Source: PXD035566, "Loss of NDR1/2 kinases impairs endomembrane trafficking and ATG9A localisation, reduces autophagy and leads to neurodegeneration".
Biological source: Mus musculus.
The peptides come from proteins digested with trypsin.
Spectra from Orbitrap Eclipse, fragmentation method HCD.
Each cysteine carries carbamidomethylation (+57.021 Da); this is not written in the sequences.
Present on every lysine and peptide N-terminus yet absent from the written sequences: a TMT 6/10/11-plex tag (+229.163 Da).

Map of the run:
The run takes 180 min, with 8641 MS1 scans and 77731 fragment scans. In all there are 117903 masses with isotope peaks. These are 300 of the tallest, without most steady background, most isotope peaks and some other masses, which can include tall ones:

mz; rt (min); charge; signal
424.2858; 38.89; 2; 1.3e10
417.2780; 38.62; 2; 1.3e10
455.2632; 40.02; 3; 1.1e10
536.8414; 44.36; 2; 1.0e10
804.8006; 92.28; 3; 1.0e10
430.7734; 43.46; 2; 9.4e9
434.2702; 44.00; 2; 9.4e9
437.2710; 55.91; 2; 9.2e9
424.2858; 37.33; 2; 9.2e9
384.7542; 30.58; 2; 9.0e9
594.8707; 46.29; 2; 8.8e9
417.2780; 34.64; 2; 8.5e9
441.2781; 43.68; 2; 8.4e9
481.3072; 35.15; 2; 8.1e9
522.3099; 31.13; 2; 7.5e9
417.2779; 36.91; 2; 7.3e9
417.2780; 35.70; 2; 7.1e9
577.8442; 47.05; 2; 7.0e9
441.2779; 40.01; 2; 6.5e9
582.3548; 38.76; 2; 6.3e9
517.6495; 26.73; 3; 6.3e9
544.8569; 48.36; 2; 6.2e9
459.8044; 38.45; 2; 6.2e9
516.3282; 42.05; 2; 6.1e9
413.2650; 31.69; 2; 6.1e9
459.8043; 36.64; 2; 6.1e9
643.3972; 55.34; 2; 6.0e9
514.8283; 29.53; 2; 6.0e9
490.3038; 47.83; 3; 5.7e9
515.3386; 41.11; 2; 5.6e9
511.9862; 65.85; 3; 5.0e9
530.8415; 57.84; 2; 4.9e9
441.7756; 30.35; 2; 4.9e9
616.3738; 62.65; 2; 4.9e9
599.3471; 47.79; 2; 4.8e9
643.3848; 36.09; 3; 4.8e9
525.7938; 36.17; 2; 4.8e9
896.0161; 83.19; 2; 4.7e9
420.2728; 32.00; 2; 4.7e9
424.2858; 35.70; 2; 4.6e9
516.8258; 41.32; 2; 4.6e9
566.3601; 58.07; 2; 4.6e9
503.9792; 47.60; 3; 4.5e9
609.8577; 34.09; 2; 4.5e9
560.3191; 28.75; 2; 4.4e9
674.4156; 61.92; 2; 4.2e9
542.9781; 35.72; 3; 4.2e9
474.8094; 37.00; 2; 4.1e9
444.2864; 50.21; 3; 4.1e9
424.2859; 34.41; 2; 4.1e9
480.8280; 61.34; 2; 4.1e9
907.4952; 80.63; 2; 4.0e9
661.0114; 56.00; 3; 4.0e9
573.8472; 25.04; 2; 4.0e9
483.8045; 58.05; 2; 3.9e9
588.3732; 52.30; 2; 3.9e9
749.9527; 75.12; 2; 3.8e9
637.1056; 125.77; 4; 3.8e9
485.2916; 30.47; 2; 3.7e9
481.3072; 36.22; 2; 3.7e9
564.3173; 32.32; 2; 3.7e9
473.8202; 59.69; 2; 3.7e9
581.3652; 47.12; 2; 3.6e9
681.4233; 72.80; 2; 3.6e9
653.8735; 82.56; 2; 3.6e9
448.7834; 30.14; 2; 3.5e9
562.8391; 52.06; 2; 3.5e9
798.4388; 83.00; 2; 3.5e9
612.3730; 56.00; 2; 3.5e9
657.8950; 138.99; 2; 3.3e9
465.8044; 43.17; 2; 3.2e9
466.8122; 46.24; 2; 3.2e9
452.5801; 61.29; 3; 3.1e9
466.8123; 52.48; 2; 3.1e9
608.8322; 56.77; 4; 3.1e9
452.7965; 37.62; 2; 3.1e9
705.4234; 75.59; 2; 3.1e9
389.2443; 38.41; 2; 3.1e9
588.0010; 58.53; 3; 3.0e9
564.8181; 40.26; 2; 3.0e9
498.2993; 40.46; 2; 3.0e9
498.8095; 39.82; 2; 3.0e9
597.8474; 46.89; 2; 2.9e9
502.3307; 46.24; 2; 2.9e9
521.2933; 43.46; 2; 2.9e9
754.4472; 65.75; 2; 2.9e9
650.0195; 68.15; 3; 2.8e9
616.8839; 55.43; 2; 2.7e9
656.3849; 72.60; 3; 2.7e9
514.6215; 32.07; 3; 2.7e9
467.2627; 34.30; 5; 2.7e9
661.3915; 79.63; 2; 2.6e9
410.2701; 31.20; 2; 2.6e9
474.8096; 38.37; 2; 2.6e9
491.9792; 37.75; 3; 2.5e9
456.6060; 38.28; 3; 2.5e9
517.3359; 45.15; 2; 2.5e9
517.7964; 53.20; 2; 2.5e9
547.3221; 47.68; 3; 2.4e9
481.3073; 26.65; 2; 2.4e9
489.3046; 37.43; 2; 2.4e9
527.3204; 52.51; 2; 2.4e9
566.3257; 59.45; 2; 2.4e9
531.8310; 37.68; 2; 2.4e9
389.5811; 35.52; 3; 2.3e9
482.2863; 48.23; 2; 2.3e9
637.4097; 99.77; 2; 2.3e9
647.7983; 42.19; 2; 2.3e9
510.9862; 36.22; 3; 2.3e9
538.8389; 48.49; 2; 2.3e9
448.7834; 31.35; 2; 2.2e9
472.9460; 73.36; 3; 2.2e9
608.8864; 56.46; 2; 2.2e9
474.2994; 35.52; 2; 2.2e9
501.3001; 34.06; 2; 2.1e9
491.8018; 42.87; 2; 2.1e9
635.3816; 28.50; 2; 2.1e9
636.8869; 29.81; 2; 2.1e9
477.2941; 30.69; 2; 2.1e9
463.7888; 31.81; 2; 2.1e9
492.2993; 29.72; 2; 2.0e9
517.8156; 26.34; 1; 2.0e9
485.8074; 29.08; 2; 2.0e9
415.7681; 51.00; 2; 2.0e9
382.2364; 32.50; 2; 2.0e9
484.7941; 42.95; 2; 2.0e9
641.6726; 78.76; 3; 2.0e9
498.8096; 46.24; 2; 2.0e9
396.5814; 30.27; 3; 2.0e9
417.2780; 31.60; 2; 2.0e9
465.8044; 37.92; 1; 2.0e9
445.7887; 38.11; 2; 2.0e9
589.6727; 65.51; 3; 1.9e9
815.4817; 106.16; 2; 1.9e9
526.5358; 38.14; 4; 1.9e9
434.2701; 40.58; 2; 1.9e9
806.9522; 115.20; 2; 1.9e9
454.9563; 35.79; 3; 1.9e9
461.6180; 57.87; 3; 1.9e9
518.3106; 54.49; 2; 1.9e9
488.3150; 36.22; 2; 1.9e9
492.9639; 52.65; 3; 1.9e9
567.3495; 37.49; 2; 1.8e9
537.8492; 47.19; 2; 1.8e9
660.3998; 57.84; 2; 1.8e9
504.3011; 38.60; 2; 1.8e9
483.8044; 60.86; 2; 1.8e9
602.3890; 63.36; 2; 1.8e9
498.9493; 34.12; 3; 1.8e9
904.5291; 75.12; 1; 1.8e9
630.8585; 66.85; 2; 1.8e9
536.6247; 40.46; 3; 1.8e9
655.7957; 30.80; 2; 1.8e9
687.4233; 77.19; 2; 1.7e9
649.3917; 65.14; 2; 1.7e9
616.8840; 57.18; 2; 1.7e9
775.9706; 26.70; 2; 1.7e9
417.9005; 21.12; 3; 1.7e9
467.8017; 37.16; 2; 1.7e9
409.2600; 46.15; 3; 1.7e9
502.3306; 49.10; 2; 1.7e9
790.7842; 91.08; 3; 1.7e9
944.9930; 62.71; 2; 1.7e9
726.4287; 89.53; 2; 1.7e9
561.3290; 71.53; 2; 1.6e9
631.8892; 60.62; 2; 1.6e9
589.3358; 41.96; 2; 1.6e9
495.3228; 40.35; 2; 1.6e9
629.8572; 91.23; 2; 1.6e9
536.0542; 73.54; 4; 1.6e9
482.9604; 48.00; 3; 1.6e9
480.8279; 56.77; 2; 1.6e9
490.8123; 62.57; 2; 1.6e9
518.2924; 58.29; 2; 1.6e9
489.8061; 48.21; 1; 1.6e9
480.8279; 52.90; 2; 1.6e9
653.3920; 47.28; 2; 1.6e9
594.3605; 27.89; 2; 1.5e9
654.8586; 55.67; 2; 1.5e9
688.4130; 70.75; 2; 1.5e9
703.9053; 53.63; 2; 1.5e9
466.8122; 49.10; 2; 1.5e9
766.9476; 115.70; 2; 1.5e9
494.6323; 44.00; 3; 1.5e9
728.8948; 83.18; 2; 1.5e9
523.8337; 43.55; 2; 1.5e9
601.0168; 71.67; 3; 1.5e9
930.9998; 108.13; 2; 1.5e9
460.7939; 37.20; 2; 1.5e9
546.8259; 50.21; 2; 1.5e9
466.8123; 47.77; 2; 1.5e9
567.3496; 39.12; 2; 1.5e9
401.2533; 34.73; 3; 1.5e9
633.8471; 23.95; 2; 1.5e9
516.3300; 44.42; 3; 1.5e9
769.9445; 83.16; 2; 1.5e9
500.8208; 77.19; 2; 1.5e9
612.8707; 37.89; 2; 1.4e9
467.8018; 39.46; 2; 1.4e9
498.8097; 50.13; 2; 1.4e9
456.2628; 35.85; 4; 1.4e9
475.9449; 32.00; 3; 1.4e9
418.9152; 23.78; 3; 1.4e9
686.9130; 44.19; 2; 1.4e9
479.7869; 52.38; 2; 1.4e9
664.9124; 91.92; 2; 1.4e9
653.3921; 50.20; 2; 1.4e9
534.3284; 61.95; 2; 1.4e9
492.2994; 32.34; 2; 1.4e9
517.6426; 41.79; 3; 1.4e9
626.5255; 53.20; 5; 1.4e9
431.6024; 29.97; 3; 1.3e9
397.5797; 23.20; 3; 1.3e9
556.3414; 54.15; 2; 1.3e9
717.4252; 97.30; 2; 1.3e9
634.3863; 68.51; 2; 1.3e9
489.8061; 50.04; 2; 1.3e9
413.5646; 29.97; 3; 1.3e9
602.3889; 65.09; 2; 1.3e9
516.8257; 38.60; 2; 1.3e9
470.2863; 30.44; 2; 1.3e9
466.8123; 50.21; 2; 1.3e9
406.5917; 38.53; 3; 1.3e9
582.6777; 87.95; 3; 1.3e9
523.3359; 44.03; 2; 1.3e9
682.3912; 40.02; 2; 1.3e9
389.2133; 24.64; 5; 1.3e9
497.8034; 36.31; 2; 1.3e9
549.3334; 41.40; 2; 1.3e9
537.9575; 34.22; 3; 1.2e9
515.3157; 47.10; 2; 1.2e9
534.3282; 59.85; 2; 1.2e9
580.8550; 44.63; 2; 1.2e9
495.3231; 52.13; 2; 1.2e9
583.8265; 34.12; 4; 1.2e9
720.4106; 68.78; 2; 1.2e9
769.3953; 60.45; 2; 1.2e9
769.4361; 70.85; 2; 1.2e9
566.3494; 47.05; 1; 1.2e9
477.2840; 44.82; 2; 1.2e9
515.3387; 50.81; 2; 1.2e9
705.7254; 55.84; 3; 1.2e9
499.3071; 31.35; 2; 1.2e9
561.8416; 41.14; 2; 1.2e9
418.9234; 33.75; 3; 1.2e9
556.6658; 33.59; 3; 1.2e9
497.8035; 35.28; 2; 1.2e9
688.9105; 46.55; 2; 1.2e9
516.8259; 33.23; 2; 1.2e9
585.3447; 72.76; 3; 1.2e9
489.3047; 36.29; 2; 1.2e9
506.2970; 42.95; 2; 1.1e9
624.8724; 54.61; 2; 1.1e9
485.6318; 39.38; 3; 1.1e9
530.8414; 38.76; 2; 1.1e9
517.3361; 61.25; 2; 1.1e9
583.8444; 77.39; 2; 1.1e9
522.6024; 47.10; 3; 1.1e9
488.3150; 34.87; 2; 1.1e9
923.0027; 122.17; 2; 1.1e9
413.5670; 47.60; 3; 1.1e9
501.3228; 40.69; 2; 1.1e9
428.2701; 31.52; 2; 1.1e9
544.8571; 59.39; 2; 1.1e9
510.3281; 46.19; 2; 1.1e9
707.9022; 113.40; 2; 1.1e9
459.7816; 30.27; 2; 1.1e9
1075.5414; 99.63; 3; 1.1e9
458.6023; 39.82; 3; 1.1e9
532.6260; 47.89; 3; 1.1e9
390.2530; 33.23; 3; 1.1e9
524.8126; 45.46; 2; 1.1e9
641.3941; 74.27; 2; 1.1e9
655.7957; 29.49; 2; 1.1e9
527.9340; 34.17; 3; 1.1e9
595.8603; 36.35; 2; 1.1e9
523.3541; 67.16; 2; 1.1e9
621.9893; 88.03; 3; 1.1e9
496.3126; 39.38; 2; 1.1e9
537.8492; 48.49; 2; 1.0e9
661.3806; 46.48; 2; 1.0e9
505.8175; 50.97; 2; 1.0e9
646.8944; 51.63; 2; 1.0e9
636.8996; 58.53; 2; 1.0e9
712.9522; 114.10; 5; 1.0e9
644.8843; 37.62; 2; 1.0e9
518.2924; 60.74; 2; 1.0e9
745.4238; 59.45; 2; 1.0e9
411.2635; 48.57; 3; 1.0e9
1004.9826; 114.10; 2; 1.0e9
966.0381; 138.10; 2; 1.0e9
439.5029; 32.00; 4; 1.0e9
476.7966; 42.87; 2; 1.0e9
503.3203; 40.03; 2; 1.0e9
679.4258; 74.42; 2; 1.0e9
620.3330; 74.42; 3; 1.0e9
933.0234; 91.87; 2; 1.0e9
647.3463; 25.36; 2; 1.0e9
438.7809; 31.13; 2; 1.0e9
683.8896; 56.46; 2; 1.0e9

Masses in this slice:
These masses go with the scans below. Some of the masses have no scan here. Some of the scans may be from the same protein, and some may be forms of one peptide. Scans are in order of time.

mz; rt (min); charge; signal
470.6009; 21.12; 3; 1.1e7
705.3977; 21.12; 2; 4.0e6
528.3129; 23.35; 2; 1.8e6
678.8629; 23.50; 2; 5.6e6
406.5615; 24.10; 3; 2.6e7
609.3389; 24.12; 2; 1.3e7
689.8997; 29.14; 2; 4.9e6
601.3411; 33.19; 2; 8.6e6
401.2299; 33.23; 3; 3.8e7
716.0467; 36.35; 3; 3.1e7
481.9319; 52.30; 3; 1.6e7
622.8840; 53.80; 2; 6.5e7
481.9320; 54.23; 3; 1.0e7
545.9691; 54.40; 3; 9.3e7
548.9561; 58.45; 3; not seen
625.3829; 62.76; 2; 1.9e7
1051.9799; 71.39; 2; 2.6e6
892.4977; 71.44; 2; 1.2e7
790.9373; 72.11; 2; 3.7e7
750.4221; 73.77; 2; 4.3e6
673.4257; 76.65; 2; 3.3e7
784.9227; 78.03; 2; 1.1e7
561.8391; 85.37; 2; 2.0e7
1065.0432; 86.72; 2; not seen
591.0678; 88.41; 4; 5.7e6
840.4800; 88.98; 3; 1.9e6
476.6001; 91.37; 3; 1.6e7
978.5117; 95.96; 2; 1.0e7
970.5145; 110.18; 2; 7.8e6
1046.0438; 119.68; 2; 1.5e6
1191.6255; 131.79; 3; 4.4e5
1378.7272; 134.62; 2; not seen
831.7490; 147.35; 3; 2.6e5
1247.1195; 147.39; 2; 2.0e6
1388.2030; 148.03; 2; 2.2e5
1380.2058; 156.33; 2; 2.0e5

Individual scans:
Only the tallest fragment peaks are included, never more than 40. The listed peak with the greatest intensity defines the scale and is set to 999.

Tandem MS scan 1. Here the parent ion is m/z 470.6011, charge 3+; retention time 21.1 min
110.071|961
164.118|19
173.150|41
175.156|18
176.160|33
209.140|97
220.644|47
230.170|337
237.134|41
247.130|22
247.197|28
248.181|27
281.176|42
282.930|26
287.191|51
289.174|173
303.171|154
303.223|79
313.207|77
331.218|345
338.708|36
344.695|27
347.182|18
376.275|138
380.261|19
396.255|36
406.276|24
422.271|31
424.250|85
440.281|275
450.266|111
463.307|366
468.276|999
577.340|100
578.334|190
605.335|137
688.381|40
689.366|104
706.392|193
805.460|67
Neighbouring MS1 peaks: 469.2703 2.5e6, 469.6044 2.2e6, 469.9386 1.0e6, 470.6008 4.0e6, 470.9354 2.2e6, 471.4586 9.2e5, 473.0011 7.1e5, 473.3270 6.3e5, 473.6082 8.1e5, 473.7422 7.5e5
Best candidate: THHVQDSK
Conf.: very high, 99%
Other candidates: n/a
Fragment ions:
  468.276 b2
  110.071 H immonium
  463.307 y2
  331.218 b1
  230.170 intact tag
  440.281 a2
  706.392 y4
  578.334 y3
  303.171 b3++
  376.275 y1
  605.335 b3
  450.266 b2-H2O
  689.366 y4-NH3
  577.340 a3
  209.140 int. HV-CO
  303.223 a1
  805.460 y5
  237.134 int. HV
  688.381 y4-H2O
  344.695 y4-H2O++

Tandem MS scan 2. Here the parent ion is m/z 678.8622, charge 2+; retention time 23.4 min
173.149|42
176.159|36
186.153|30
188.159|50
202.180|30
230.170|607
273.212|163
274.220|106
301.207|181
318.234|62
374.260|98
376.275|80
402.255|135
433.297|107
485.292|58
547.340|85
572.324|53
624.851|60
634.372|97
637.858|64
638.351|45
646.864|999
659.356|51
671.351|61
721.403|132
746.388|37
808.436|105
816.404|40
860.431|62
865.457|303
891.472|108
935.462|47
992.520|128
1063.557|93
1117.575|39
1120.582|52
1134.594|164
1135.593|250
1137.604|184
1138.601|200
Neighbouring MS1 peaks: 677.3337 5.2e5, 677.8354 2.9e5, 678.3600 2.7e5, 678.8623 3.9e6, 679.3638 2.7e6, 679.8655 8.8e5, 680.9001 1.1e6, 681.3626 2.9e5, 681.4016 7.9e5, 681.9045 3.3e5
Best candidate: ATM(+15.99)SSSNGK
Conf.: very high, 99%
Other candidates: n/a
Fragment ions:
  646.864 prec-CH4SO++
  230.170 intact tag
  301.207 b1
  273.212 a1
  402.255 b2
  721.403 y5
  992.520 y8-CH4SO
  891.472 y7-CH4SO
  433.297 y2
  808.436 y6
  374.260 a2
  634.372 y4
  547.340 y3
  376.275 y1
  860.431 b7-CH4SO
  485.292 b3-CH4SO
  572.324 b4-CH4SO
  659.356 b5-CH4SO
  746.388 b6-CH4SO

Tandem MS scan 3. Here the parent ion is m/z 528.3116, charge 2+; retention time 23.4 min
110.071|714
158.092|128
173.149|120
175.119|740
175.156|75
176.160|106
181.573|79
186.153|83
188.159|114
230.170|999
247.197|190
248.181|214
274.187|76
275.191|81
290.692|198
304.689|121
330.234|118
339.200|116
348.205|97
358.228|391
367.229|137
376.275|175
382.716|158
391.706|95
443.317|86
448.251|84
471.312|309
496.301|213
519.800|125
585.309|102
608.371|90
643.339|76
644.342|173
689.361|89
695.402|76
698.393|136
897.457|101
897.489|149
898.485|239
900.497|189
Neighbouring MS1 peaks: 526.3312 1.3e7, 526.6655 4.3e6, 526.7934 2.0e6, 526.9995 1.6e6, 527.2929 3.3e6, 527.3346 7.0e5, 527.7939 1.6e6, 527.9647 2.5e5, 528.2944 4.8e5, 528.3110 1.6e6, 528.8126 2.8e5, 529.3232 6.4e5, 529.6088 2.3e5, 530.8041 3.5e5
Best candidate: QLHSSVR
Conf.: very high, 99%
Other candidates: n/a
Fragment ions:
  230.170 intact tag
  175.119 y1
  110.071 H immonium
  358.228 b1
  471.312 b2
  382.716 b5-H2O++
  698.393 y6
  158.092 y1-NH3
  519.800 prec-NH3++
  330.234 a1
  339.200 b4-H2O++
  585.309 y5
  348.205 b4++
  608.371 b3
  443.317 a2
  448.251 y4
  695.402 b4
  274.187 y2

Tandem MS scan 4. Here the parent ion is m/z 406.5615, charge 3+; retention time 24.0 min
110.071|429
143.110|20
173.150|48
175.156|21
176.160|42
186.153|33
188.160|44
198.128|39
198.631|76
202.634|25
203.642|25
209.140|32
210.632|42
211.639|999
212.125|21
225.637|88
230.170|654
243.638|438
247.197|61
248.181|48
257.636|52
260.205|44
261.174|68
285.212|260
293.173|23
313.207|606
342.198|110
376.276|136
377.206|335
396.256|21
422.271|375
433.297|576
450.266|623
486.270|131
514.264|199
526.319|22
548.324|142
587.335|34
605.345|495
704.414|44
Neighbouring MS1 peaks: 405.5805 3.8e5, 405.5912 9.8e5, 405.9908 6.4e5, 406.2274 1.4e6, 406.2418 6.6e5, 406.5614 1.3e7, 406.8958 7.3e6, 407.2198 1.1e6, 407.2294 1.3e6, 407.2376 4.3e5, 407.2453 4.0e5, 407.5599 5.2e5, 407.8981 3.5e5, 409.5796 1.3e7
Best candidate: M(+15.99)HVGDGK
Conf.: very high, 99%
Other candidates: n/a
Fragment ions:
  230.170 intact tag
  450.266 b2-CH4SO
  433.297 y2
  605.345 y4
  110.071 H immonium
  377.206 b1
  514.264 b2
  548.324 y3
  376.276 y1
  486.270 a2
  257.636 b2++
  704.414 y5
  587.335 y4-H2O

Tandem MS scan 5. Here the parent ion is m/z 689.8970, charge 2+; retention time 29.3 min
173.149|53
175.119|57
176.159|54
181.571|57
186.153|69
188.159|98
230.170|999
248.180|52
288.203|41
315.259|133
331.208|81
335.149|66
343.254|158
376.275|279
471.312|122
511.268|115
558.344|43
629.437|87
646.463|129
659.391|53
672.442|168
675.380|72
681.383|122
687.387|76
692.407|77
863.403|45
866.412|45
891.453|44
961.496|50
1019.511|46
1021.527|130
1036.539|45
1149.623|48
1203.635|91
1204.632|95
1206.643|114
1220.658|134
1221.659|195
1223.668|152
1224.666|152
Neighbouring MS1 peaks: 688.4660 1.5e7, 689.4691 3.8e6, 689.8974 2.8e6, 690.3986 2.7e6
Best candidate: LQSECRK
Conf.: very high, 99%
Other candidates: n/a
Fragment ions:
  230.170 intact tag
  376.275 y1
  343.254 b1
  315.259 a1
  471.312 b2
  681.383 prec-NH3++
  692.407 y3
  687.387 b4
  675.380 y3-NH3
  659.391 a4
  1019.511 y6-NH3
  1036.539 y6
  891.453 y5-NH3
  558.344 b3

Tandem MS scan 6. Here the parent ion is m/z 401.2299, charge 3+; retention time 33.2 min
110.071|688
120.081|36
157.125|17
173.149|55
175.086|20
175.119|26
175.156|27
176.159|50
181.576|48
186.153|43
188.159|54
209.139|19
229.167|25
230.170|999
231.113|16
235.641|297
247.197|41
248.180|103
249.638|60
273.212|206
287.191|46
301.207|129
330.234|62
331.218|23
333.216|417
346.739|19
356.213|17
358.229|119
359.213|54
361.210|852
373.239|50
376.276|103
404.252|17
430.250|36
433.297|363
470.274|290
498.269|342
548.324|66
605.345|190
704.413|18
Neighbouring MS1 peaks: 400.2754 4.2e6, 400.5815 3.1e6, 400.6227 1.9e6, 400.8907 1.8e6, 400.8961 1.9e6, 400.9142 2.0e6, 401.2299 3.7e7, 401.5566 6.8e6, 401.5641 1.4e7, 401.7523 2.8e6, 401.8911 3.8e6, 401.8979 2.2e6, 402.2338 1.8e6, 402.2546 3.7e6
Relative to scan 4, the neutral mass is about 15.99 Da lighter. Shared peaks include that scan's y1, y2, y3, y4 and y5. Moved by the same mass, divided by the ion's charge: that scan's b1 to 361.210, b2 to 498.269, b2++ to 249.638.
Best candidate: MHVGDGK
Conf.: very high, 99%
Other candidates: n/a
Fragment ions:
  230.170 intact tag
  361.210 b1
  110.071 H immonium
  333.216 a1
  433.297 y2
  498.269 b2
  470.274 a2
  605.345 y4
  376.276 y1
  548.324 y3
  249.638 b2++
  704.413 y5

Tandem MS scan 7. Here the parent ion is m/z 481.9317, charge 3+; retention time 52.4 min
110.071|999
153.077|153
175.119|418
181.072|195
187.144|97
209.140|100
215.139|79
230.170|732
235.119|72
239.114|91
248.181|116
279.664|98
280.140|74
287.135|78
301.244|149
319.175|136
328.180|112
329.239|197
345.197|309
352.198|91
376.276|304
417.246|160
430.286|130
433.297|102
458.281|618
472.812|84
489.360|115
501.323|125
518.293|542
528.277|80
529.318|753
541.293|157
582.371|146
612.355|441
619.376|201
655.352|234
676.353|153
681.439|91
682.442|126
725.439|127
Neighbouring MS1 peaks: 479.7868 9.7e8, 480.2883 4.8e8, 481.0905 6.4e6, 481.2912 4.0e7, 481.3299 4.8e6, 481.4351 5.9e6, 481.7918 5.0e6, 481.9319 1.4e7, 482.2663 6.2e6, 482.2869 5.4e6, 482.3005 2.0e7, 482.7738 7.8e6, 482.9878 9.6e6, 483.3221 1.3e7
Best candidate: VEAM(+15.99)LHTLER
Conf.: very high, 99%
Other candidates: n/a
Fragment ions:
  110.071 H immonium
  529.318 b3
  230.170 intact tag
  458.281 b2
  518.293 y4
  612.355 b4-CH4SO
  175.119 y1
  655.352 y5
  329.239 b1
  417.246 y3
  676.353 b4
  301.244 a1
  319.175 y5-H2O++
  430.286 a2
  725.439 b5-CH4SO
  501.323 a3
  328.180 y5++
  187.144 int. TL-CO
  352.198 int. LHT
  239.114 int. HT
  215.139 int. TL
  287.135 y2-NH3

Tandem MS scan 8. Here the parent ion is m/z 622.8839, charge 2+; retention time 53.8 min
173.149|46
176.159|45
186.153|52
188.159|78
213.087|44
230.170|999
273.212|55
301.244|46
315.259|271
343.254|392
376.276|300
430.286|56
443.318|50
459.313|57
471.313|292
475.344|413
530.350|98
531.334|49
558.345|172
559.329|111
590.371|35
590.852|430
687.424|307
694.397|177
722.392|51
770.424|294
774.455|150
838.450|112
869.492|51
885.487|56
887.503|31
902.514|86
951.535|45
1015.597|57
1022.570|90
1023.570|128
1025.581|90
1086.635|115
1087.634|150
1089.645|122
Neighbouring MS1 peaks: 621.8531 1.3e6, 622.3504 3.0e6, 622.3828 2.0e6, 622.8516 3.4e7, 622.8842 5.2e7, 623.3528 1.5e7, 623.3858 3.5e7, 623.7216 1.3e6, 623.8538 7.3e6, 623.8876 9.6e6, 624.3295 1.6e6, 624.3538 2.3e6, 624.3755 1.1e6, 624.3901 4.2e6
Best candidate: LQSPDVK
Conf.: very high, 99%
Other candidates: n/a
Fragment ions:
  230.170 intact tag
  475.344 y2
  343.254 b1
  687.424 y4
  376.276 y1
  770.424 b5
  471.313 b2
  315.259 a1
  558.345 b3
  774.455 y5
  530.350 a3
  902.514 y6
  885.487 y6-NH3
  869.492 b6
  443.318 a2
  213.087 int. PD
  590.371 y3

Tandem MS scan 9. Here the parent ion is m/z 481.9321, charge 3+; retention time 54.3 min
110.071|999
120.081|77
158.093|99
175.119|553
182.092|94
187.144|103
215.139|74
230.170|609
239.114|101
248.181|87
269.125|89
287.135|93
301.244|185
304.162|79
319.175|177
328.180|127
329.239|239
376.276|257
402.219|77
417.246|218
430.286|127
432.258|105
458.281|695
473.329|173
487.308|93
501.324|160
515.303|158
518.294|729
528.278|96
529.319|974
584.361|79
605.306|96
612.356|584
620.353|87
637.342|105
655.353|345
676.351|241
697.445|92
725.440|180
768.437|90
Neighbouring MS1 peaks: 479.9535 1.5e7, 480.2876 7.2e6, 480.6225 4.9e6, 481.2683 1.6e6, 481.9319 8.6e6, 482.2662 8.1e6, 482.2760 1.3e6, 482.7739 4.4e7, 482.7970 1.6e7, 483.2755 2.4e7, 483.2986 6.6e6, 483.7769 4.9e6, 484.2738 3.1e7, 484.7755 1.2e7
The same precursor as scan 7, but 2 min later. Recurring here: scan 7's b2, b3, b4, y1, y3, y4, y5 and y5++.
Best candidate: VEAM(+15.99)LHTLER
Conf.: very high, 99%
Other candidates: n/a
Fragment ions:
  110.071 H immonium
  529.319 b3
  518.294 y4
  458.281 b2
  230.170 intact tag
  612.356 b4-CH4SO
  175.119 y1
  655.353 y5
  676.351 b4
  329.239 b1
  417.246 y3
  301.244 a1
  725.440 b5-CH4SO
  319.175 y5-H2O++
  501.324 a3
  328.180 y5++
  430.286 a2
  637.342 y5-H2O
  187.144 int. TL-CO
  239.114 int. HT
  158.093 y1-NH3
  287.135 y2-NH3
  768.437 y6
  304.162 y2
  215.139 int. TL

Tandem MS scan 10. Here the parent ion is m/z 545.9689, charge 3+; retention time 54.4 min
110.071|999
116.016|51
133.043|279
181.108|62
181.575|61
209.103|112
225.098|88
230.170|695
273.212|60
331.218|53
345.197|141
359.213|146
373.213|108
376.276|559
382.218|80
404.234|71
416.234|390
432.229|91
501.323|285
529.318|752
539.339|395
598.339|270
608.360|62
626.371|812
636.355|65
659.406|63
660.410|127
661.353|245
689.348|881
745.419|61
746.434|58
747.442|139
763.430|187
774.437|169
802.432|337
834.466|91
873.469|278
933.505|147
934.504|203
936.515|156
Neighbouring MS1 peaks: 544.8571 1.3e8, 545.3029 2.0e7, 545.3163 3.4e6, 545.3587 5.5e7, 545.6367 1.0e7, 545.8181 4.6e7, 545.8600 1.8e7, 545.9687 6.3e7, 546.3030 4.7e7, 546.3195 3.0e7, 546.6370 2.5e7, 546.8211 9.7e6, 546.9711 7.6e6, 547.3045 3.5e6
Best candidate: EGICIAHSYK
Conf.: very high, 99%
Other candidates: n/a
Fragment ions:
  110.071 H immonium
  689.348 b4
  626.371 y3
  529.318 b3
  230.170 intact tag
  376.276 y1
  539.339 y2
  416.234 b2
  802.432 b5
  501.323 a3
  133.043 C(cam) immonium
  873.469 b6
  661.353 a4
  763.430 y4
  774.437 a5
  359.213 b1
  209.103 int. AH
  373.213 y4-H2O++
  834.466 y5
  225.098 int. HS
  382.218 y4++
  181.108 int. AH-CO
  608.360 y3-H2O
  745.419 y4-H2O
  331.218 a1

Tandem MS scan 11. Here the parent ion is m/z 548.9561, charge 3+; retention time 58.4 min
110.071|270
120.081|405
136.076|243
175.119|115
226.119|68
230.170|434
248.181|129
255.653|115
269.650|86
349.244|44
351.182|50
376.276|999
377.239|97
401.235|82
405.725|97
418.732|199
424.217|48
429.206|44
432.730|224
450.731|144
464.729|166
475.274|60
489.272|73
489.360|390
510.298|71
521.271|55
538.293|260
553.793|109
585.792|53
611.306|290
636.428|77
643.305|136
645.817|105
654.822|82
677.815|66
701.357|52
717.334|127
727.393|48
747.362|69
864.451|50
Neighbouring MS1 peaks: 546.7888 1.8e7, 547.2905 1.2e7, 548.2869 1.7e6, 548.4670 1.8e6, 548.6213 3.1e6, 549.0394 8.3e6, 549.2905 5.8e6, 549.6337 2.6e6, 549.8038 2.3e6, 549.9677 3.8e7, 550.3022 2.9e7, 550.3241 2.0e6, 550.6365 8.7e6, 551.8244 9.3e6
Best candidate: NGHYIIPQMADR isolated at M+1
Conf.: low, 50%
Other candidates: n/a
Fragment ions:
  230.170 intact tag
  110.071 H immonium
  538.293 b3
  136.076 Y immonium
  717.334 y6
  175.119 y1
  269.650 b3++
  401.235 b2
  510.298 a3
  521.271 b3-NH3
  701.357 b4
  351.182 b4++

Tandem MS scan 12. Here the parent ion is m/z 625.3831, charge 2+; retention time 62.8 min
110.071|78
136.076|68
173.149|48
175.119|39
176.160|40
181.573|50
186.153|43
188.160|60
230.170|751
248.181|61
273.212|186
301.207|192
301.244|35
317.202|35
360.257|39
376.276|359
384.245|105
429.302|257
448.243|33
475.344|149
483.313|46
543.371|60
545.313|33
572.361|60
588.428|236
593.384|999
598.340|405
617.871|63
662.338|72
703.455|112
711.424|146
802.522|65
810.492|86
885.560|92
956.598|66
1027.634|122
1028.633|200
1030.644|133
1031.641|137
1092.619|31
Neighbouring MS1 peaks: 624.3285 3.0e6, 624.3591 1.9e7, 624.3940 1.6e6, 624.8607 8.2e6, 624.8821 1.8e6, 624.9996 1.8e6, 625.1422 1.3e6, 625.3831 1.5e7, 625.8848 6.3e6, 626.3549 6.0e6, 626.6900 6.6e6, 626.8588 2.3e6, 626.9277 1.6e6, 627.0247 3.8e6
Best candidate: AM(+15.99)VDIVK
Conf.: very high, 99%
Other candidates: n/a
Fragment ions:
  593.384 prec-CH4SO++
  230.170 intact tag
  598.340 b4-CH4SO
  376.276 y1
  588.428 y3
  301.207 b1
  273.212 a1
  475.344 y2
  711.424 b5-CH4SO
  703.455 y4
  384.245 b2-CH4SO
  885.560 y6-CH4SO
  810.492 b6-CH4SO
  662.338 b4
  802.522 y5
  483.313 b3-CH4SO
  448.243 b2

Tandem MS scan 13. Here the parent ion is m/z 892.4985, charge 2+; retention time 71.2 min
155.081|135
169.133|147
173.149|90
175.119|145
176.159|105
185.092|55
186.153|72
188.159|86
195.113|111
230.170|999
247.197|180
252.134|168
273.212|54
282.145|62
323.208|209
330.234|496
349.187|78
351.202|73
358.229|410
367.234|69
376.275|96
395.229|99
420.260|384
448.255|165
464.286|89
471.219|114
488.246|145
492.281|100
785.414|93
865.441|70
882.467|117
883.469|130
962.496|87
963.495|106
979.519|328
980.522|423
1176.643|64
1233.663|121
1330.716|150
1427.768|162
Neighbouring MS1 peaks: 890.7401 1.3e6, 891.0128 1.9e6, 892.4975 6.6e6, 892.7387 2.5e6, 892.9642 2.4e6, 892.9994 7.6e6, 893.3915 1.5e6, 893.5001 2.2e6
Best candidate: QPPGPVPPPSLPSER
Conf.: high, 90%
Other candidates: n/a
Fragment ions:
  230.170 intact tag
  330.234 a1
  358.229 b1
  979.519 y9
  252.134 int. PPG
  448.255 int. PPGPV
  175.119 y1
  488.246 y4
  883.469 y8 13C
  882.467 y8
  471.219 y4-NH3
  963.495 y9-NH3 13C
  492.281 int. PPPSL
  395.229 int. PPSL
  785.414 y7
  962.496 y9-NH3
  349.187 int. PPGP
  351.202 int. PGPV
  865.441 y8-NH3
  282.145 int. PPS

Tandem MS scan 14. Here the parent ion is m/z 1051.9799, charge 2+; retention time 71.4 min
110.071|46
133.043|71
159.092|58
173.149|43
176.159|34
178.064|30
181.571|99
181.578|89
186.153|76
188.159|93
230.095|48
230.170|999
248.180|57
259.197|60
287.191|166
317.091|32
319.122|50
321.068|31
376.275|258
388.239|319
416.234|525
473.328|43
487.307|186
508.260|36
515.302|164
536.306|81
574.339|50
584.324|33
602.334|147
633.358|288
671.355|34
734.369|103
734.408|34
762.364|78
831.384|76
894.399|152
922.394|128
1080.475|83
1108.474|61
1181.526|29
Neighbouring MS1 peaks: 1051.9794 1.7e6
Best candidate: GEVSCCWTCTPCK
Conf.: very high, 99%
Other candidates: n/a
Fragment ions:
  230.170 intact tag
  416.234 b2
  388.239 a2
  633.358 y3
  376.275 y1
  487.307 a3
  287.191 b1
  515.302 b3
  894.399 a6
  602.334 b4
  922.394 b6
  734.369 a5
  1080.475 a7
  536.306 y2
  762.364 b5
  133.043 C(cam) immonium
  1108.474 b7
  259.197 a1
  159.092 W immonium
  574.339 a4
  734.408 y4
  584.324 b4-H2O
  321.068 int. CC

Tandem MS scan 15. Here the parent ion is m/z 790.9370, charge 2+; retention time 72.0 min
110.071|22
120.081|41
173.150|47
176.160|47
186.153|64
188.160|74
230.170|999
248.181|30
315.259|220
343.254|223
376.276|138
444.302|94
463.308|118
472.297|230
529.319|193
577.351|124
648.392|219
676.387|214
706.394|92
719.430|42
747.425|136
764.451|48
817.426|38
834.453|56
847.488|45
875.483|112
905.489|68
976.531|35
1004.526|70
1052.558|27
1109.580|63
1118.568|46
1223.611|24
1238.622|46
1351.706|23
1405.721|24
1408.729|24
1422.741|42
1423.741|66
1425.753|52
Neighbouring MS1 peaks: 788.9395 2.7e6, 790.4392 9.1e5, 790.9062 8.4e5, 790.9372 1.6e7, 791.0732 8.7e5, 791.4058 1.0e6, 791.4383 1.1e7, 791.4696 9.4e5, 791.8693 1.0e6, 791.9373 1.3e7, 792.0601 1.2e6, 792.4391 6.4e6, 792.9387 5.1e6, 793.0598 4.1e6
Best candidate: LEGFAQENSK
Conf.: very high, 99%
Other candidates: n/a
Fragment ions:
  230.170 intact tag
  472.297 b2
  343.254 b1
  315.259 a1
  648.392 a4
  676.387 b4
  529.319 b3
  376.276 y1
  747.425 b5
  577.351 y3
  463.308 y2
  875.483 b6
  444.302 a2
  706.394 y4
  1004.526 b7
  905.489 y6
  1109.580 y8
  834.453 y5
  1238.622 y9
  1118.568 b8
  847.488 a6
  719.430 a5
  120.081 F immonium
  817.426 y5-NH3
  976.531 a7
  1052.558 y7

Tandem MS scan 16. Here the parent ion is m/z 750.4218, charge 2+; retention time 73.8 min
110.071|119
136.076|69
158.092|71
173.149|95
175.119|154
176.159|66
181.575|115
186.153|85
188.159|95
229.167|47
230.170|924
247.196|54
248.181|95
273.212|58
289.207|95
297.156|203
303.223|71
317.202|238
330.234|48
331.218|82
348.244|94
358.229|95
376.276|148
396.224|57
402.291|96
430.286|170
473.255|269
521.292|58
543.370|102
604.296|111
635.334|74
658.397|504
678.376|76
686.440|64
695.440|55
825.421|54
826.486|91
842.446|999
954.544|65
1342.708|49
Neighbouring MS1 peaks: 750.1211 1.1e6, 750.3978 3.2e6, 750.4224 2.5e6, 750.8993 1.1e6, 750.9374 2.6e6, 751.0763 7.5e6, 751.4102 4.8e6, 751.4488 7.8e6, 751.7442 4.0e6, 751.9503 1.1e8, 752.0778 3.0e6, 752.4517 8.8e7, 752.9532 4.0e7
Best candidate: SLLDPAQVQSGR
Conf.: very high, 99%
Other candidates: n/a
Fragment ions:
  842.446 y8
  230.170 intact tag
  658.397 b4
  317.202 b1
  297.156 int. PAQ
  430.286 b2
  175.119 y1
  543.370 b3
  402.291 a2
  289.207 a1
  826.486 b6
  158.092 y1-NH3
  954.544 b7
  396.224 int. PAQV
  825.421 y8-NH3

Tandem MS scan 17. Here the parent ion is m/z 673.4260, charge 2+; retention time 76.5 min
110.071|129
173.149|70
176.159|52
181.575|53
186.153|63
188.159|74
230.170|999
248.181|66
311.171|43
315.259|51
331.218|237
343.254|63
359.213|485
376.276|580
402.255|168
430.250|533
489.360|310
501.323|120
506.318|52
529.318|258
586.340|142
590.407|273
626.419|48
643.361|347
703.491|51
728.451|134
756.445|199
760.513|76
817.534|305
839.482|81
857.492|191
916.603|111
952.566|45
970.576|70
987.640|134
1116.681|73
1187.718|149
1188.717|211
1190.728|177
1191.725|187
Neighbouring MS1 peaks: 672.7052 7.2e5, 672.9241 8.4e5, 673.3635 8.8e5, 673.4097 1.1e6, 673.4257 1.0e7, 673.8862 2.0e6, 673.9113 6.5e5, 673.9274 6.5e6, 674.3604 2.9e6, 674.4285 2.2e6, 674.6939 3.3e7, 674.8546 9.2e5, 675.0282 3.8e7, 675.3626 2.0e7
Best candidate: EAVGGITIK
Conf.: very high, 99%
Other candidates: n/a
Fragment ions:
  230.170 intact tag
  376.276 y1
  430.250 b2
  359.213 b1
  643.361 b5
  489.360 y2
  817.534 y6
  590.407 y3
  529.318 b3
  331.218 a1
  756.445 b6
  857.492 b7
  402.255 a2
  586.340 b4
  987.640 y8
  728.451 a6
  501.323 a3
  916.603 y7
  839.482 b7-H2O
  760.513 y5
  970.576 b8
  703.491 y4
  952.566 b8-H2O

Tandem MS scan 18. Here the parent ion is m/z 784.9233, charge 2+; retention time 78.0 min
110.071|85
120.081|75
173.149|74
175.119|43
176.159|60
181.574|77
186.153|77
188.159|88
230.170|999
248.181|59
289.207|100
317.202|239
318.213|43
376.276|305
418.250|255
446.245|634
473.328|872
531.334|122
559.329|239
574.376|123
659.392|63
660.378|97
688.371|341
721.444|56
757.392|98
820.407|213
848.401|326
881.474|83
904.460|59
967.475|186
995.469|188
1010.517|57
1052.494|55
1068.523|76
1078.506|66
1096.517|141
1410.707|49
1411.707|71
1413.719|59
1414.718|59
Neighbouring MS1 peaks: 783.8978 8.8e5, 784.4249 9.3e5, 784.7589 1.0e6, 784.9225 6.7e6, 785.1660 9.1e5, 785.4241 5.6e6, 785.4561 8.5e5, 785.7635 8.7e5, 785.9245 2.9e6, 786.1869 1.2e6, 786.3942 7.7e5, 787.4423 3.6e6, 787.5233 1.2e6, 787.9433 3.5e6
Best candidate: SEIECFTPK
Conf.: very high, 99%
Other candidates: n/a
Fragment ions:
  230.170 intact tag
  473.328 y2
  446.245 b2
  688.371 b4
  848.401 b5
  376.276 y1
  418.250 a2
  559.329 b3
  317.202 b1
  820.407 a5
  995.469 b6
  967.475 a6
  1096.517 b7
  574.376 y3
  531.334 a3
  289.207 a1
  660.378 a4
  881.474 y5
  1068.523 a7
  120.081 F immonium
  1078.506 b7-H2O
  1010.517 y6
  721.444 y4

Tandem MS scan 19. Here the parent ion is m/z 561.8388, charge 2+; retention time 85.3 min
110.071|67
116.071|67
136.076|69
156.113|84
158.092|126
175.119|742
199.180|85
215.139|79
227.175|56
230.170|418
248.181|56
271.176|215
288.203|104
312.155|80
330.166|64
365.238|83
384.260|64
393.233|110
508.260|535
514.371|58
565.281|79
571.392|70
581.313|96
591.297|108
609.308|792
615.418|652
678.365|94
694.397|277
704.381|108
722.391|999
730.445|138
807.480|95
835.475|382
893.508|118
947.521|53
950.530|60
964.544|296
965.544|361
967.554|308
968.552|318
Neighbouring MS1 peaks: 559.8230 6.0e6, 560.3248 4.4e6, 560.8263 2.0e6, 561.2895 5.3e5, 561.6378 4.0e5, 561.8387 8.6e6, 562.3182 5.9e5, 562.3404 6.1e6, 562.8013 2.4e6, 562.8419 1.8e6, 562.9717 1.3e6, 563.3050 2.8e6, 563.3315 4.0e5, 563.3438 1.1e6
Best candidate: YDTLIIR
Conf.: very high, 99%
Other candidates: n/a
Fragment ions:
  722.391 b4
  609.308 b3
  175.119 y1
  615.418 y5
  508.260 b2
  230.170 intact tag
  835.475 b5
  694.397 a4
  271.176 y2-NH3
  730.445 y6
  158.092 y1-NH3
  393.233 b1
  591.297 b3-H2O
  704.381 b4-H2O
  288.203 y2
  581.313 a3
  807.480 a5
  199.180 int. LI-CO
  365.238 a1
  312.155 int. DTL-H2O
  215.139 int. TL
  136.076 Y immonium
  330.166 int. DTL
  384.260 y3-NH3
  514.371 y4
  227.175 int. LI

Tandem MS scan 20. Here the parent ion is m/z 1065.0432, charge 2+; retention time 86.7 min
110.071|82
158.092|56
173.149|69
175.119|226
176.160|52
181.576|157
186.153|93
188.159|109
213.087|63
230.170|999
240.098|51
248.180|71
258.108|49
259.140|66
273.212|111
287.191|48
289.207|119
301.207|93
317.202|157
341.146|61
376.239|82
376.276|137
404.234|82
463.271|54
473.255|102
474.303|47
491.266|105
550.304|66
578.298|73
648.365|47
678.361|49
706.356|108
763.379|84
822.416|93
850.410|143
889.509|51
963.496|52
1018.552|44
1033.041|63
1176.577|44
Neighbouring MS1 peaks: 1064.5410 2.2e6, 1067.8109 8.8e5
Best candidate: SSSSQGSLM(+15.99)EQISSVVTR isolated at M+1
Conf.: very high, 99%
Other candidates: n/a
Fragment ions:
  230.170 intact tag
  175.119 y1
  317.202 b1
  850.410 b7
  289.207 a1
  706.356 b5
  491.266 b3
  473.255 b3-H2O
  822.416 a7
  763.379 b6
  376.239 a2
  404.234 b2
  578.298 b4
  259.140 y2-NH3
  550.304 a4
  158.092 y1-NH3
  463.271 a3
  963.496 b8
  889.509 y8
  678.361 a5
  474.303 y4
  648.365 y6
  1018.552 y9

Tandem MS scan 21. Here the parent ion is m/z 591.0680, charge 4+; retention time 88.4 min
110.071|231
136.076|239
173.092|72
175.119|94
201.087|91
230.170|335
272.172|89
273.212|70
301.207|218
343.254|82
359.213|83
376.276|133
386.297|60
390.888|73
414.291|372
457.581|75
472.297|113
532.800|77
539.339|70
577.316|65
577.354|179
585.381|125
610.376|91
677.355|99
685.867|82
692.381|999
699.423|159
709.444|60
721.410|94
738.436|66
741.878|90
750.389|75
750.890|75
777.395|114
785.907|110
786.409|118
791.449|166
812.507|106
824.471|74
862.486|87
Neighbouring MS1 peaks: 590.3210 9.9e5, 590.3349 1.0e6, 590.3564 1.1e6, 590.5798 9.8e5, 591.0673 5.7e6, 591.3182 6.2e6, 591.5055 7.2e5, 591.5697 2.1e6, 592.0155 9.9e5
Best candidate: ALYDVAEAEERFPAAARPR
Conf.: very high, 99%
Other candidates: n/a
Fragment ions:
  692.381 b4
  414.291 b2
  230.170 intact tag
  136.076 Y immonium
  301.207 b1
  577.354 b3
  791.449 b5
  786.409 y14++ 13C
  777.395 y14-NH3++
  785.907 y14++
  677.355 y12-NH3++
  721.410 y7-NH3
  175.119 y1
  201.087 int. AE
  741.878 y13-NH3++
  272.172 y2
  862.486 b6
  685.867 y12++
  750.890 y13++ 13C
  457.581 y12+++
  750.389 y13++
  390.888 y10+++
  173.092 int. AE-CO
  273.212 a1
  738.436 y7
  577.316 y10-NH3++
  386.297 a2

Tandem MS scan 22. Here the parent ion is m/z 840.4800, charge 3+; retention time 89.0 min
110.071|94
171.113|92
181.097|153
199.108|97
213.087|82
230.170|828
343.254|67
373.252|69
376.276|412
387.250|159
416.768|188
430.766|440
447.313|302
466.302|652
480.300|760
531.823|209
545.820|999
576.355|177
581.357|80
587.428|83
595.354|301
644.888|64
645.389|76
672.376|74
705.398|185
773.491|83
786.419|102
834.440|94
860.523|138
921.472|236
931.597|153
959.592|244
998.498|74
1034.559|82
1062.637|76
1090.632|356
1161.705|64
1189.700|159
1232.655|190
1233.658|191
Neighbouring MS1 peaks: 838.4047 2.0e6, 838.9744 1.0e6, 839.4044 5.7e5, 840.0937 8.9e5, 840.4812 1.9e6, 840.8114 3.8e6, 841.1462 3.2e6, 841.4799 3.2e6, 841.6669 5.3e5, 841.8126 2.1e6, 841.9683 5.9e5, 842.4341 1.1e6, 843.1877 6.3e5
Best candidate: no confident match
Seems to contain ions of: KGESVMVVPTLSEEEAK (3+), giving y1 376.276, y2 447.313, y3 576.355, y4 705.398, b3 773.491, y5 834.440, b4 860.523, y6 921.472, b5 959.592, y7 1034.559, b6 1090.632, b7 1189.700, y9 1232.655

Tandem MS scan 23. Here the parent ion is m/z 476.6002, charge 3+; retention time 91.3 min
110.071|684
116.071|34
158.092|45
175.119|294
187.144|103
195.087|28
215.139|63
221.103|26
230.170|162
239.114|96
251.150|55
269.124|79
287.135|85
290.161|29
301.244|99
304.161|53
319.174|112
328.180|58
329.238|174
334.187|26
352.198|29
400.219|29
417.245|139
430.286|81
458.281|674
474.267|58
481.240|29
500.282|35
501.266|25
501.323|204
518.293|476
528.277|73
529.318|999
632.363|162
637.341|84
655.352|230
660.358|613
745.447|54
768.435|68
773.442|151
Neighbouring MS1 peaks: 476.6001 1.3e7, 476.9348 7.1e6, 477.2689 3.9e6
Compared with scan 7, the neutral mass is about 15.99 Da lighter. Recurring here: that scan's b1, b2, b3, y1, y3, y4, y5 and y5++. Moved by the same mass: that scan's b4 to 660.358.
Best candidate: VEAMLHTLER
Conf.: very high, 99%
Other candidates: n/a
Fragment ions:
  529.318 b3
  110.071 H immonium
  458.281 b2
  660.358 b4
  518.293 y4
  175.119 y1
  655.352 y5
  501.323 a3
  329.238 b1
  632.363 a4
  230.170 intact tag
  773.442 b5
  417.245 y3
  319.174 y5-H2O++
  187.144 int. TL-CO
  301.244 a1
  239.114 int. HT
  287.135 y2-NH3
  637.341 y5-H2O
  430.286 a2
  768.435 y6
  215.139 int. TL
  328.180 y5++
  251.150 int. LH
  745.447 a5
  304.161 y2
  158.092 y1-NH3
  500.282 y4-H2O
  481.240 int. HTLE
  352.198 int. LHT
  400.219 y3-NH3
  334.187 int. LHT-H2O
  221.103 int. HT-H2O
  501.266 y4-NH3

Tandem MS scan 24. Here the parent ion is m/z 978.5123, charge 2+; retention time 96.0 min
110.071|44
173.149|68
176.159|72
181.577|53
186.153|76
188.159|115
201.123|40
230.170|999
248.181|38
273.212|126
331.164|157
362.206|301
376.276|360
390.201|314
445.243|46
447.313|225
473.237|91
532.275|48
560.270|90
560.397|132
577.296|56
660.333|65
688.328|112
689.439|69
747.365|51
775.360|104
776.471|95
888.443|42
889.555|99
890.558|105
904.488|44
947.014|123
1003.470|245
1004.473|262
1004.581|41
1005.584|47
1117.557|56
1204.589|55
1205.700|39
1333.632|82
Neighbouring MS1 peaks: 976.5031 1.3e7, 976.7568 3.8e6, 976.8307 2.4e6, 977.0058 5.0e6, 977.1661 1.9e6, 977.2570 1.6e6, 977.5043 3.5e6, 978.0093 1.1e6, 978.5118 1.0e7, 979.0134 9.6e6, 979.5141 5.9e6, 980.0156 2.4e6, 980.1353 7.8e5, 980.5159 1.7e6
Best candidate: CM(+15.99)SQSLDLSELAK
Conf.: very high, 99%
Other candidates: n/a
Fragment ions:
  230.170 intact tag
  376.276 y1
  390.201 b1
  362.206 a1
  1004.473 b7-CH4SO 13C
  1003.470 b7-CH4SO
  447.313 y2
  560.397 y3
  688.328 b4-CH4SO
  890.558 y6 13C
  775.360 b5-CH4SO
  889.555 y6
  776.471 y5
  473.237 b2-CH4SO
  560.270 b3-CH4SO
  689.439 y4
  1005.584 y7 13C
  888.443 b6-CH4SO
  1004.581 y7

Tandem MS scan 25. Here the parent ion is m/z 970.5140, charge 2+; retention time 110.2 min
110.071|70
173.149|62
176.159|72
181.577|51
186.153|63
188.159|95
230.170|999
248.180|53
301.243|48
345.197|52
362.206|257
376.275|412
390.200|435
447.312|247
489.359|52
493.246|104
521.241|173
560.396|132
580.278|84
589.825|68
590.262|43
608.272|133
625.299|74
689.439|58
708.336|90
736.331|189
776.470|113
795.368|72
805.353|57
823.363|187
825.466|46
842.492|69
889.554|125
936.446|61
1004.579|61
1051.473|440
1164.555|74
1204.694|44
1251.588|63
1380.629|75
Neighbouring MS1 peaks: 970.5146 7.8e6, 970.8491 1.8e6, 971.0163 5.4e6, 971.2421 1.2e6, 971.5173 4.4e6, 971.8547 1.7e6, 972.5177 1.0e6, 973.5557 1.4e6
Against scan 24, the neutral mass is about 16.00 Da lighter. The peaks in common include scan 24's b1, y1, y2, y3, y4, y5, y6 and y7.
Best candidate: CMSQSLDLSELAK
Conf.: very high, 99%
Other candidates: n/a
Fragment ions:
  230.170 intact tag
  1051.473 b7
  390.200 b1
  376.275 y1
  362.206 a1
  447.312 y2
  736.331 b4
  823.363 b5
  521.241 b2
  608.272 b3
  560.396 y3
  889.554 y6
  776.470 y5
  493.246 a2
  708.336 a4
  580.278 a3
  1380.629 b10
  1164.555 b8
  795.368 a5
  1251.588 b9
  1004.579 y7
  936.446 b6
  689.439 y4
  805.353 b5-H2O
  1204.694 y9
  590.262 b3-H2O

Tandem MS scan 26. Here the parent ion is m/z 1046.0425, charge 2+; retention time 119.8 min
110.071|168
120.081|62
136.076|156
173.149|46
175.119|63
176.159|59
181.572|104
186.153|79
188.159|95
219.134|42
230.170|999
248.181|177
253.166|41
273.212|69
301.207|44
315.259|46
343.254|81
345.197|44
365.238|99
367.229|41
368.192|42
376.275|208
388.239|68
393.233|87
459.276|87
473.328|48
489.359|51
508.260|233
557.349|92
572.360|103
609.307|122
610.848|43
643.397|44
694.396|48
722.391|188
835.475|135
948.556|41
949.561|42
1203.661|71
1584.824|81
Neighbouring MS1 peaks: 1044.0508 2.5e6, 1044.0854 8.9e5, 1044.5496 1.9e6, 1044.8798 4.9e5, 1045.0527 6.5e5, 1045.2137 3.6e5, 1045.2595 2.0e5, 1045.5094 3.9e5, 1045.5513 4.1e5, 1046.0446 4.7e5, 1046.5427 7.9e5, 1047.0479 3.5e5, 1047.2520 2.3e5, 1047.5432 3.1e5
Against scan 19, this peptide measures about 968.41 Da heavier. The peaks in common include that scan's b1, b2, b3, b4 and b5.
Best candidate: YDTLIIRDYTQSSSSL
Conf.: high, 90%
Other candidates: n/a
Fragment ions:
  230.170 intact tag
  508.260 b2
  722.391 b4
  136.076 Y immonium
  835.475 b5
  609.307 b3
  365.238 a1
  393.233 b1
  694.396 a4
  949.561 b6 13C
  219.134 y2
  948.556 b6

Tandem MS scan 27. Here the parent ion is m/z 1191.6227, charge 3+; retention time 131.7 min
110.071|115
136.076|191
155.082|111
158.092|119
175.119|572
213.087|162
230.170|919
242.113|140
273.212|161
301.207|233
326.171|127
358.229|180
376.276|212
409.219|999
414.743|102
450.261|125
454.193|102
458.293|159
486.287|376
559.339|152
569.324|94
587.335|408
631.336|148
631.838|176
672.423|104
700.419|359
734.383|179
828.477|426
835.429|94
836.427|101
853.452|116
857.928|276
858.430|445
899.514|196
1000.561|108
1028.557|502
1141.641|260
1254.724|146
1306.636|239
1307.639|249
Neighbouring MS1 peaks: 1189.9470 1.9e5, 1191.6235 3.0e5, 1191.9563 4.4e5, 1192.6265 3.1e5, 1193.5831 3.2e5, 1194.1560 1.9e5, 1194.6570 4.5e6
Best candidate: AGQTLQAELLVVYGADPGSPDVNGRTPIDYAR
Conf.: very high, 99%
Other candidates: n/a
Fragment ions:
  409.219 y3
  230.170 intact tag
  175.119 y1
  1028.557 b8
  858.430 y16++ 13C
  828.477 b6
  587.335 b4
  486.287 b3
  700.419 b5
  857.928 y16++
  1141.641 b9
  301.207 b1
  899.514 b7
  136.076 Y immonium
  358.229 b2
  734.383 y6
  631.838 y11++ 13C
  213.087 int. DP
  273.212 a1
  458.293 a3
  559.339 a4
  631.336 y11++
  1254.724 b10
  242.113 int. PGS
  326.171 int. PID
  158.092 y1-NH3
  155.082 int. PG
  1000.561 a8
  672.423 a5
  454.193 int. PGSPD
  836.427 y7 13C
  569.324 b4-H2O
  835.429 y7

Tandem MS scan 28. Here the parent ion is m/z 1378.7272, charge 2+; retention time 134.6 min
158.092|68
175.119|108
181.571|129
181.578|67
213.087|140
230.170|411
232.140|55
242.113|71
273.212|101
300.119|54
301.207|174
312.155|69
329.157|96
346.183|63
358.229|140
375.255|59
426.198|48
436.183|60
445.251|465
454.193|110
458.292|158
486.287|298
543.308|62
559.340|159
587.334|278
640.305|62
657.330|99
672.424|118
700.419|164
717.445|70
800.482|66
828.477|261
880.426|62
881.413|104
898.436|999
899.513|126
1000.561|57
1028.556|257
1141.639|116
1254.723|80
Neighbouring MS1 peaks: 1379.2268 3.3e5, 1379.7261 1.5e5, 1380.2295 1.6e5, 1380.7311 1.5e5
Compared with scan 27, this peptide measures about 816.41 Da lighter. The peaks in common include scan 27's b4, b5, b6, b7, b8, b9, b10 and y1.
Best candidate: AGQTLQAELLVVYGADPGSPDVNGR
Conf.: very high, 99%
Other candidates: n/a
Fragment ions:
  898.436 y9
  445.251 y4
  230.170 intact tag
  486.287 b3
  587.334 b4
  828.477 b6
  1028.556 b8
  301.207 b1
  700.419 b5
  559.340 a4
  458.292 a3
  358.229 b2
  213.087 int. DP
  899.513 b7
  672.424 a5
  1141.639 b9
  454.193 int. PGSPD
  175.119 y1
  881.413 y9-NH3
  273.212 a1
  657.330 y6
  329.157 y3-NH3
  1254.723 b10
  242.113 int. PGS
  312.155 int. PDV
  158.092 y1-NH3
  800.482 a6
  346.183 y3
  880.426 y9-H2O
  640.305 y6-NH3
  1000.561 a8
  232.140 y2
  300.119 int. SPD
  426.198 int. PDVN

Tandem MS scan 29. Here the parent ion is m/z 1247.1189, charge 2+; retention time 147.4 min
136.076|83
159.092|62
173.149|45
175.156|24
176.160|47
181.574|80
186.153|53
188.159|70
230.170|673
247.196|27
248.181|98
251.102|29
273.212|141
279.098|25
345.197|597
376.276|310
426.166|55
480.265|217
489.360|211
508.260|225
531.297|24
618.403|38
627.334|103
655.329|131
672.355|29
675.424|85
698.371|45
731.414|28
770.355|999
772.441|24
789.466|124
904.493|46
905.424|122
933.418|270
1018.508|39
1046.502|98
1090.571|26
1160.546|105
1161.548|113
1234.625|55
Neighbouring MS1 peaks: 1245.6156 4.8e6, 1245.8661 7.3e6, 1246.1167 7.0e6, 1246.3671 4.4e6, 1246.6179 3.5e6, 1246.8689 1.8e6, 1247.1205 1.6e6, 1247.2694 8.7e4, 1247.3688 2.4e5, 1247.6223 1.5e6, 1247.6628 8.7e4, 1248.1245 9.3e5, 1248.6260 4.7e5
Best candidate: DYFDYINVGSWDNGELK
Conf.: very high, 99%
Other candidates: n/a
Fragment ions:
  770.355 b4
  230.170 intact tag
  345.197 b1
  376.276 y1
  933.418 b5
  508.260 b2
  480.265 a2
  489.360 y2
  655.329 b3
  789.466 y5
  905.424 a5
  1161.548 b7 13C
  1160.546 b7
  627.334 a3
  1046.502 b6
  675.424 y4
  136.076 Y immonium
  159.092 W immonium
  1234.625 y9
  426.166 int. YFD
  904.493 y6
  1018.508 a6
  618.403 y3
  251.102 int. DY-CO
  1090.571 y7
  279.098 int. DY
  772.441 y5-NH3

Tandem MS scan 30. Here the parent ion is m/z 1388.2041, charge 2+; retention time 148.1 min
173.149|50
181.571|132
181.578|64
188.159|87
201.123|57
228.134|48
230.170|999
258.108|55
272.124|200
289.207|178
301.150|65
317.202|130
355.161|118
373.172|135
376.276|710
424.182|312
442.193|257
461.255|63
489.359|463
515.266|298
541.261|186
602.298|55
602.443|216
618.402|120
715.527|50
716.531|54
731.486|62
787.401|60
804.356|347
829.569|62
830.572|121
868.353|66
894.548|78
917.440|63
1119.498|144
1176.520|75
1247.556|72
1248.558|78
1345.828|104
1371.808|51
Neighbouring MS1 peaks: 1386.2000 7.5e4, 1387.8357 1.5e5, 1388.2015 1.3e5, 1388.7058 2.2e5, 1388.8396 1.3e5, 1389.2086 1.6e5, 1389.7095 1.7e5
Best candidate: SM(+15.99)DSSDLSDGAVTLQEYLELK
Conf.: high, 90%
Other candidates: n/a
Fragment ions:
  230.170 intact tag
  376.276 y1
  489.359 y2
  804.356 b6-CH4SO
  515.266 b3-CH4SO
  289.207 a1
  1119.498 b9-CH4SO
  373.172 int. LSDG
  317.202 b1
  618.402 y3
  1248.558 b11-CH4SO 13C
  894.548 y5
  1176.520 b10-CH4SO
  1247.556 b11-CH4SO
  868.353 b6
  917.440 b7-CH4SO
  731.486 y4
  602.298 b4-CH4SO
  228.134 int. GAV

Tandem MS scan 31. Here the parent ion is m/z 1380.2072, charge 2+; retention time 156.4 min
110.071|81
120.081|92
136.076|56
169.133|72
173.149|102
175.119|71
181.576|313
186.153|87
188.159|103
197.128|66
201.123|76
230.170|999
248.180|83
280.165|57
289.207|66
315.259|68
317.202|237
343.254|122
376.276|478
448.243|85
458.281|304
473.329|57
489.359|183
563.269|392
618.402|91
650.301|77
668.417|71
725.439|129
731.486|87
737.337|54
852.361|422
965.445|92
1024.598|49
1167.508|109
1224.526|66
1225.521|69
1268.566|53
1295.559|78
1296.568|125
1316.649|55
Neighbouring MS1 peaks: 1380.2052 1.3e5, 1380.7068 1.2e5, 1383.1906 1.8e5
Against scan 30, this peptide measures about 15.99 Da lighter. Recurring here: scan 30's b1, y1, y2, y3 and y4. Moved by the same mass: that scan's b6 to 852.361.
Best candidate: SMDSSDLSDGAVTLQEYLELK
Conf.: very high, 99%
Other candidates: n/a
Fragment ions:
  230.170 intact tag
  376.276 y1
  852.361 b6
  563.269 b3
  317.202 b1
  489.359 y2
  1167.508 b9
  965.445 b7
  618.402 y3
  731.486 y4
  448.243 b2
  1295.559 b11
  650.301 b4
  201.123 int. LS
  1225.521 b10 13C
  1224.526 b10
  289.207 a1
  136.076 Y immonium
  737.337 b5

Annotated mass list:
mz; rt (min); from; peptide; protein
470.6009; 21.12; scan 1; THHVQDSK; Grm5
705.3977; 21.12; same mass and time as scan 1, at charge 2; THHVQDSK; Grm5
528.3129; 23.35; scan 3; QLHSSVR; Git1 (or a close relative)
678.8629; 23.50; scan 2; ATM(+15.99)SSSNGK; Grm5
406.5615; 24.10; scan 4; M(+15.99)HVGDGK; Grm5 (or a close relative)
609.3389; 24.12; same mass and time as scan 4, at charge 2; M(+15.99)HVGDGK; Grm5 (or a close relative)
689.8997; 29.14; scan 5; LQSECRK; Git1 (or a close relative)
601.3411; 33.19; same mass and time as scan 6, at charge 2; MHVGDGK; Grm5 (or a close relative)
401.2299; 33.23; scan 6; MHVGDGK; Grm5 (or a close relative)
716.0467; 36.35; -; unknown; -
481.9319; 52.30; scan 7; VEAM(+15.99)LHTLER; Grm5
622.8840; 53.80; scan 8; LQSPDVK; Grm5
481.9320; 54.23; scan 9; VEAM(+15.99)LHTLER; Grm5
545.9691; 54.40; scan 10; EGICIAHSYK; Grm5
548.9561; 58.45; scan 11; NGHYIIPQMADR isolated at M+1 (only a guess); Git1, if the peptide is right
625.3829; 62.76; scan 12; AM(+15.99)VDIVK; Grm5 (or a close relative)
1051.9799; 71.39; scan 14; GEVSCCWTCTPCK; Grm5
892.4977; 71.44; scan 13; QPPGPVPPPSLPSER; Git1
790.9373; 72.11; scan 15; LEGFAQENSK; Grm5
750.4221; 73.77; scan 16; SLLDPAQVQSGR; Git1
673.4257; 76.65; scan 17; EAVGGITIK; Grm5
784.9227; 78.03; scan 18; SEIECFTPK; Grm5
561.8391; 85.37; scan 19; YDTLIIR; Grm5
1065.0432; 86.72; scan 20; SSSSQGSLM(+15.99)EQISSVVTR isolated at M+1; Grm5
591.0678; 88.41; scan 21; ALYDVAEAEERFPAAARPR; Grm5
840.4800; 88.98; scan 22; unknown; -
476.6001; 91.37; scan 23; VEAMLHTLER; Grm5
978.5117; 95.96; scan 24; CM(+15.99)SQSLDLSELAK; Git1
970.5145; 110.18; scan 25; CMSQSLDLSELAK; Git1
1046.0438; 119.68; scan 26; YDTLIIRDYTQSSSSL; Grm5
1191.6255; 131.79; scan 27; AGQTLQAELLVVYGADPGSPDVNGRTPIDYAR; Git1
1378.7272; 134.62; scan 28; AGQTLQAELLVVYGADPGSPDVNGR; Git1
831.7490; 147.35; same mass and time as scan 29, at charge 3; DYFDYINVGSWDNGELK; Grm5
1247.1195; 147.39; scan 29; DYFDYINVGSWDNGELK; Grm5
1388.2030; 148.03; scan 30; SM(+15.99)DSSDLSDGAVTLQEYLELK; Git1
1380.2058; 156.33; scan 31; SMDSSDLSDGAVTLQEYLELK; Git1

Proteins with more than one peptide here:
- Scans 1, 2, 4, 6, 7, 8, 9, 10, 12, 14, 15, 17, 18, 19, 20, 21, 23, 26 and 29: 16 peptides of Metabotropic glutamate receptor 5 (Grm5, Q3UVX5). These scans cover residues 69-78, 200-206, 237-246, 319-334, 366-375, 388-395, 476-492, 525-537, 844-850, 887-895, 904-912, 995-1013, 1046-1063 and 1188-1203 of its 1203 residues. 2 of the peptides could also come from a close relative.
- Scans 3, 5, 13, 16, 24, 25, 27, 28, 30 and 31: 8 peptides of ARF GTPase-activating protein GIT1 (Git1, Q68FF6). These scans cover residues 79-90, 136-142, 177-208, 259-271, 419-439, 482-496 and 721-727 of its 770 residues. 2 of the peptides could also come from a close relative. Scan 11 may belong here too.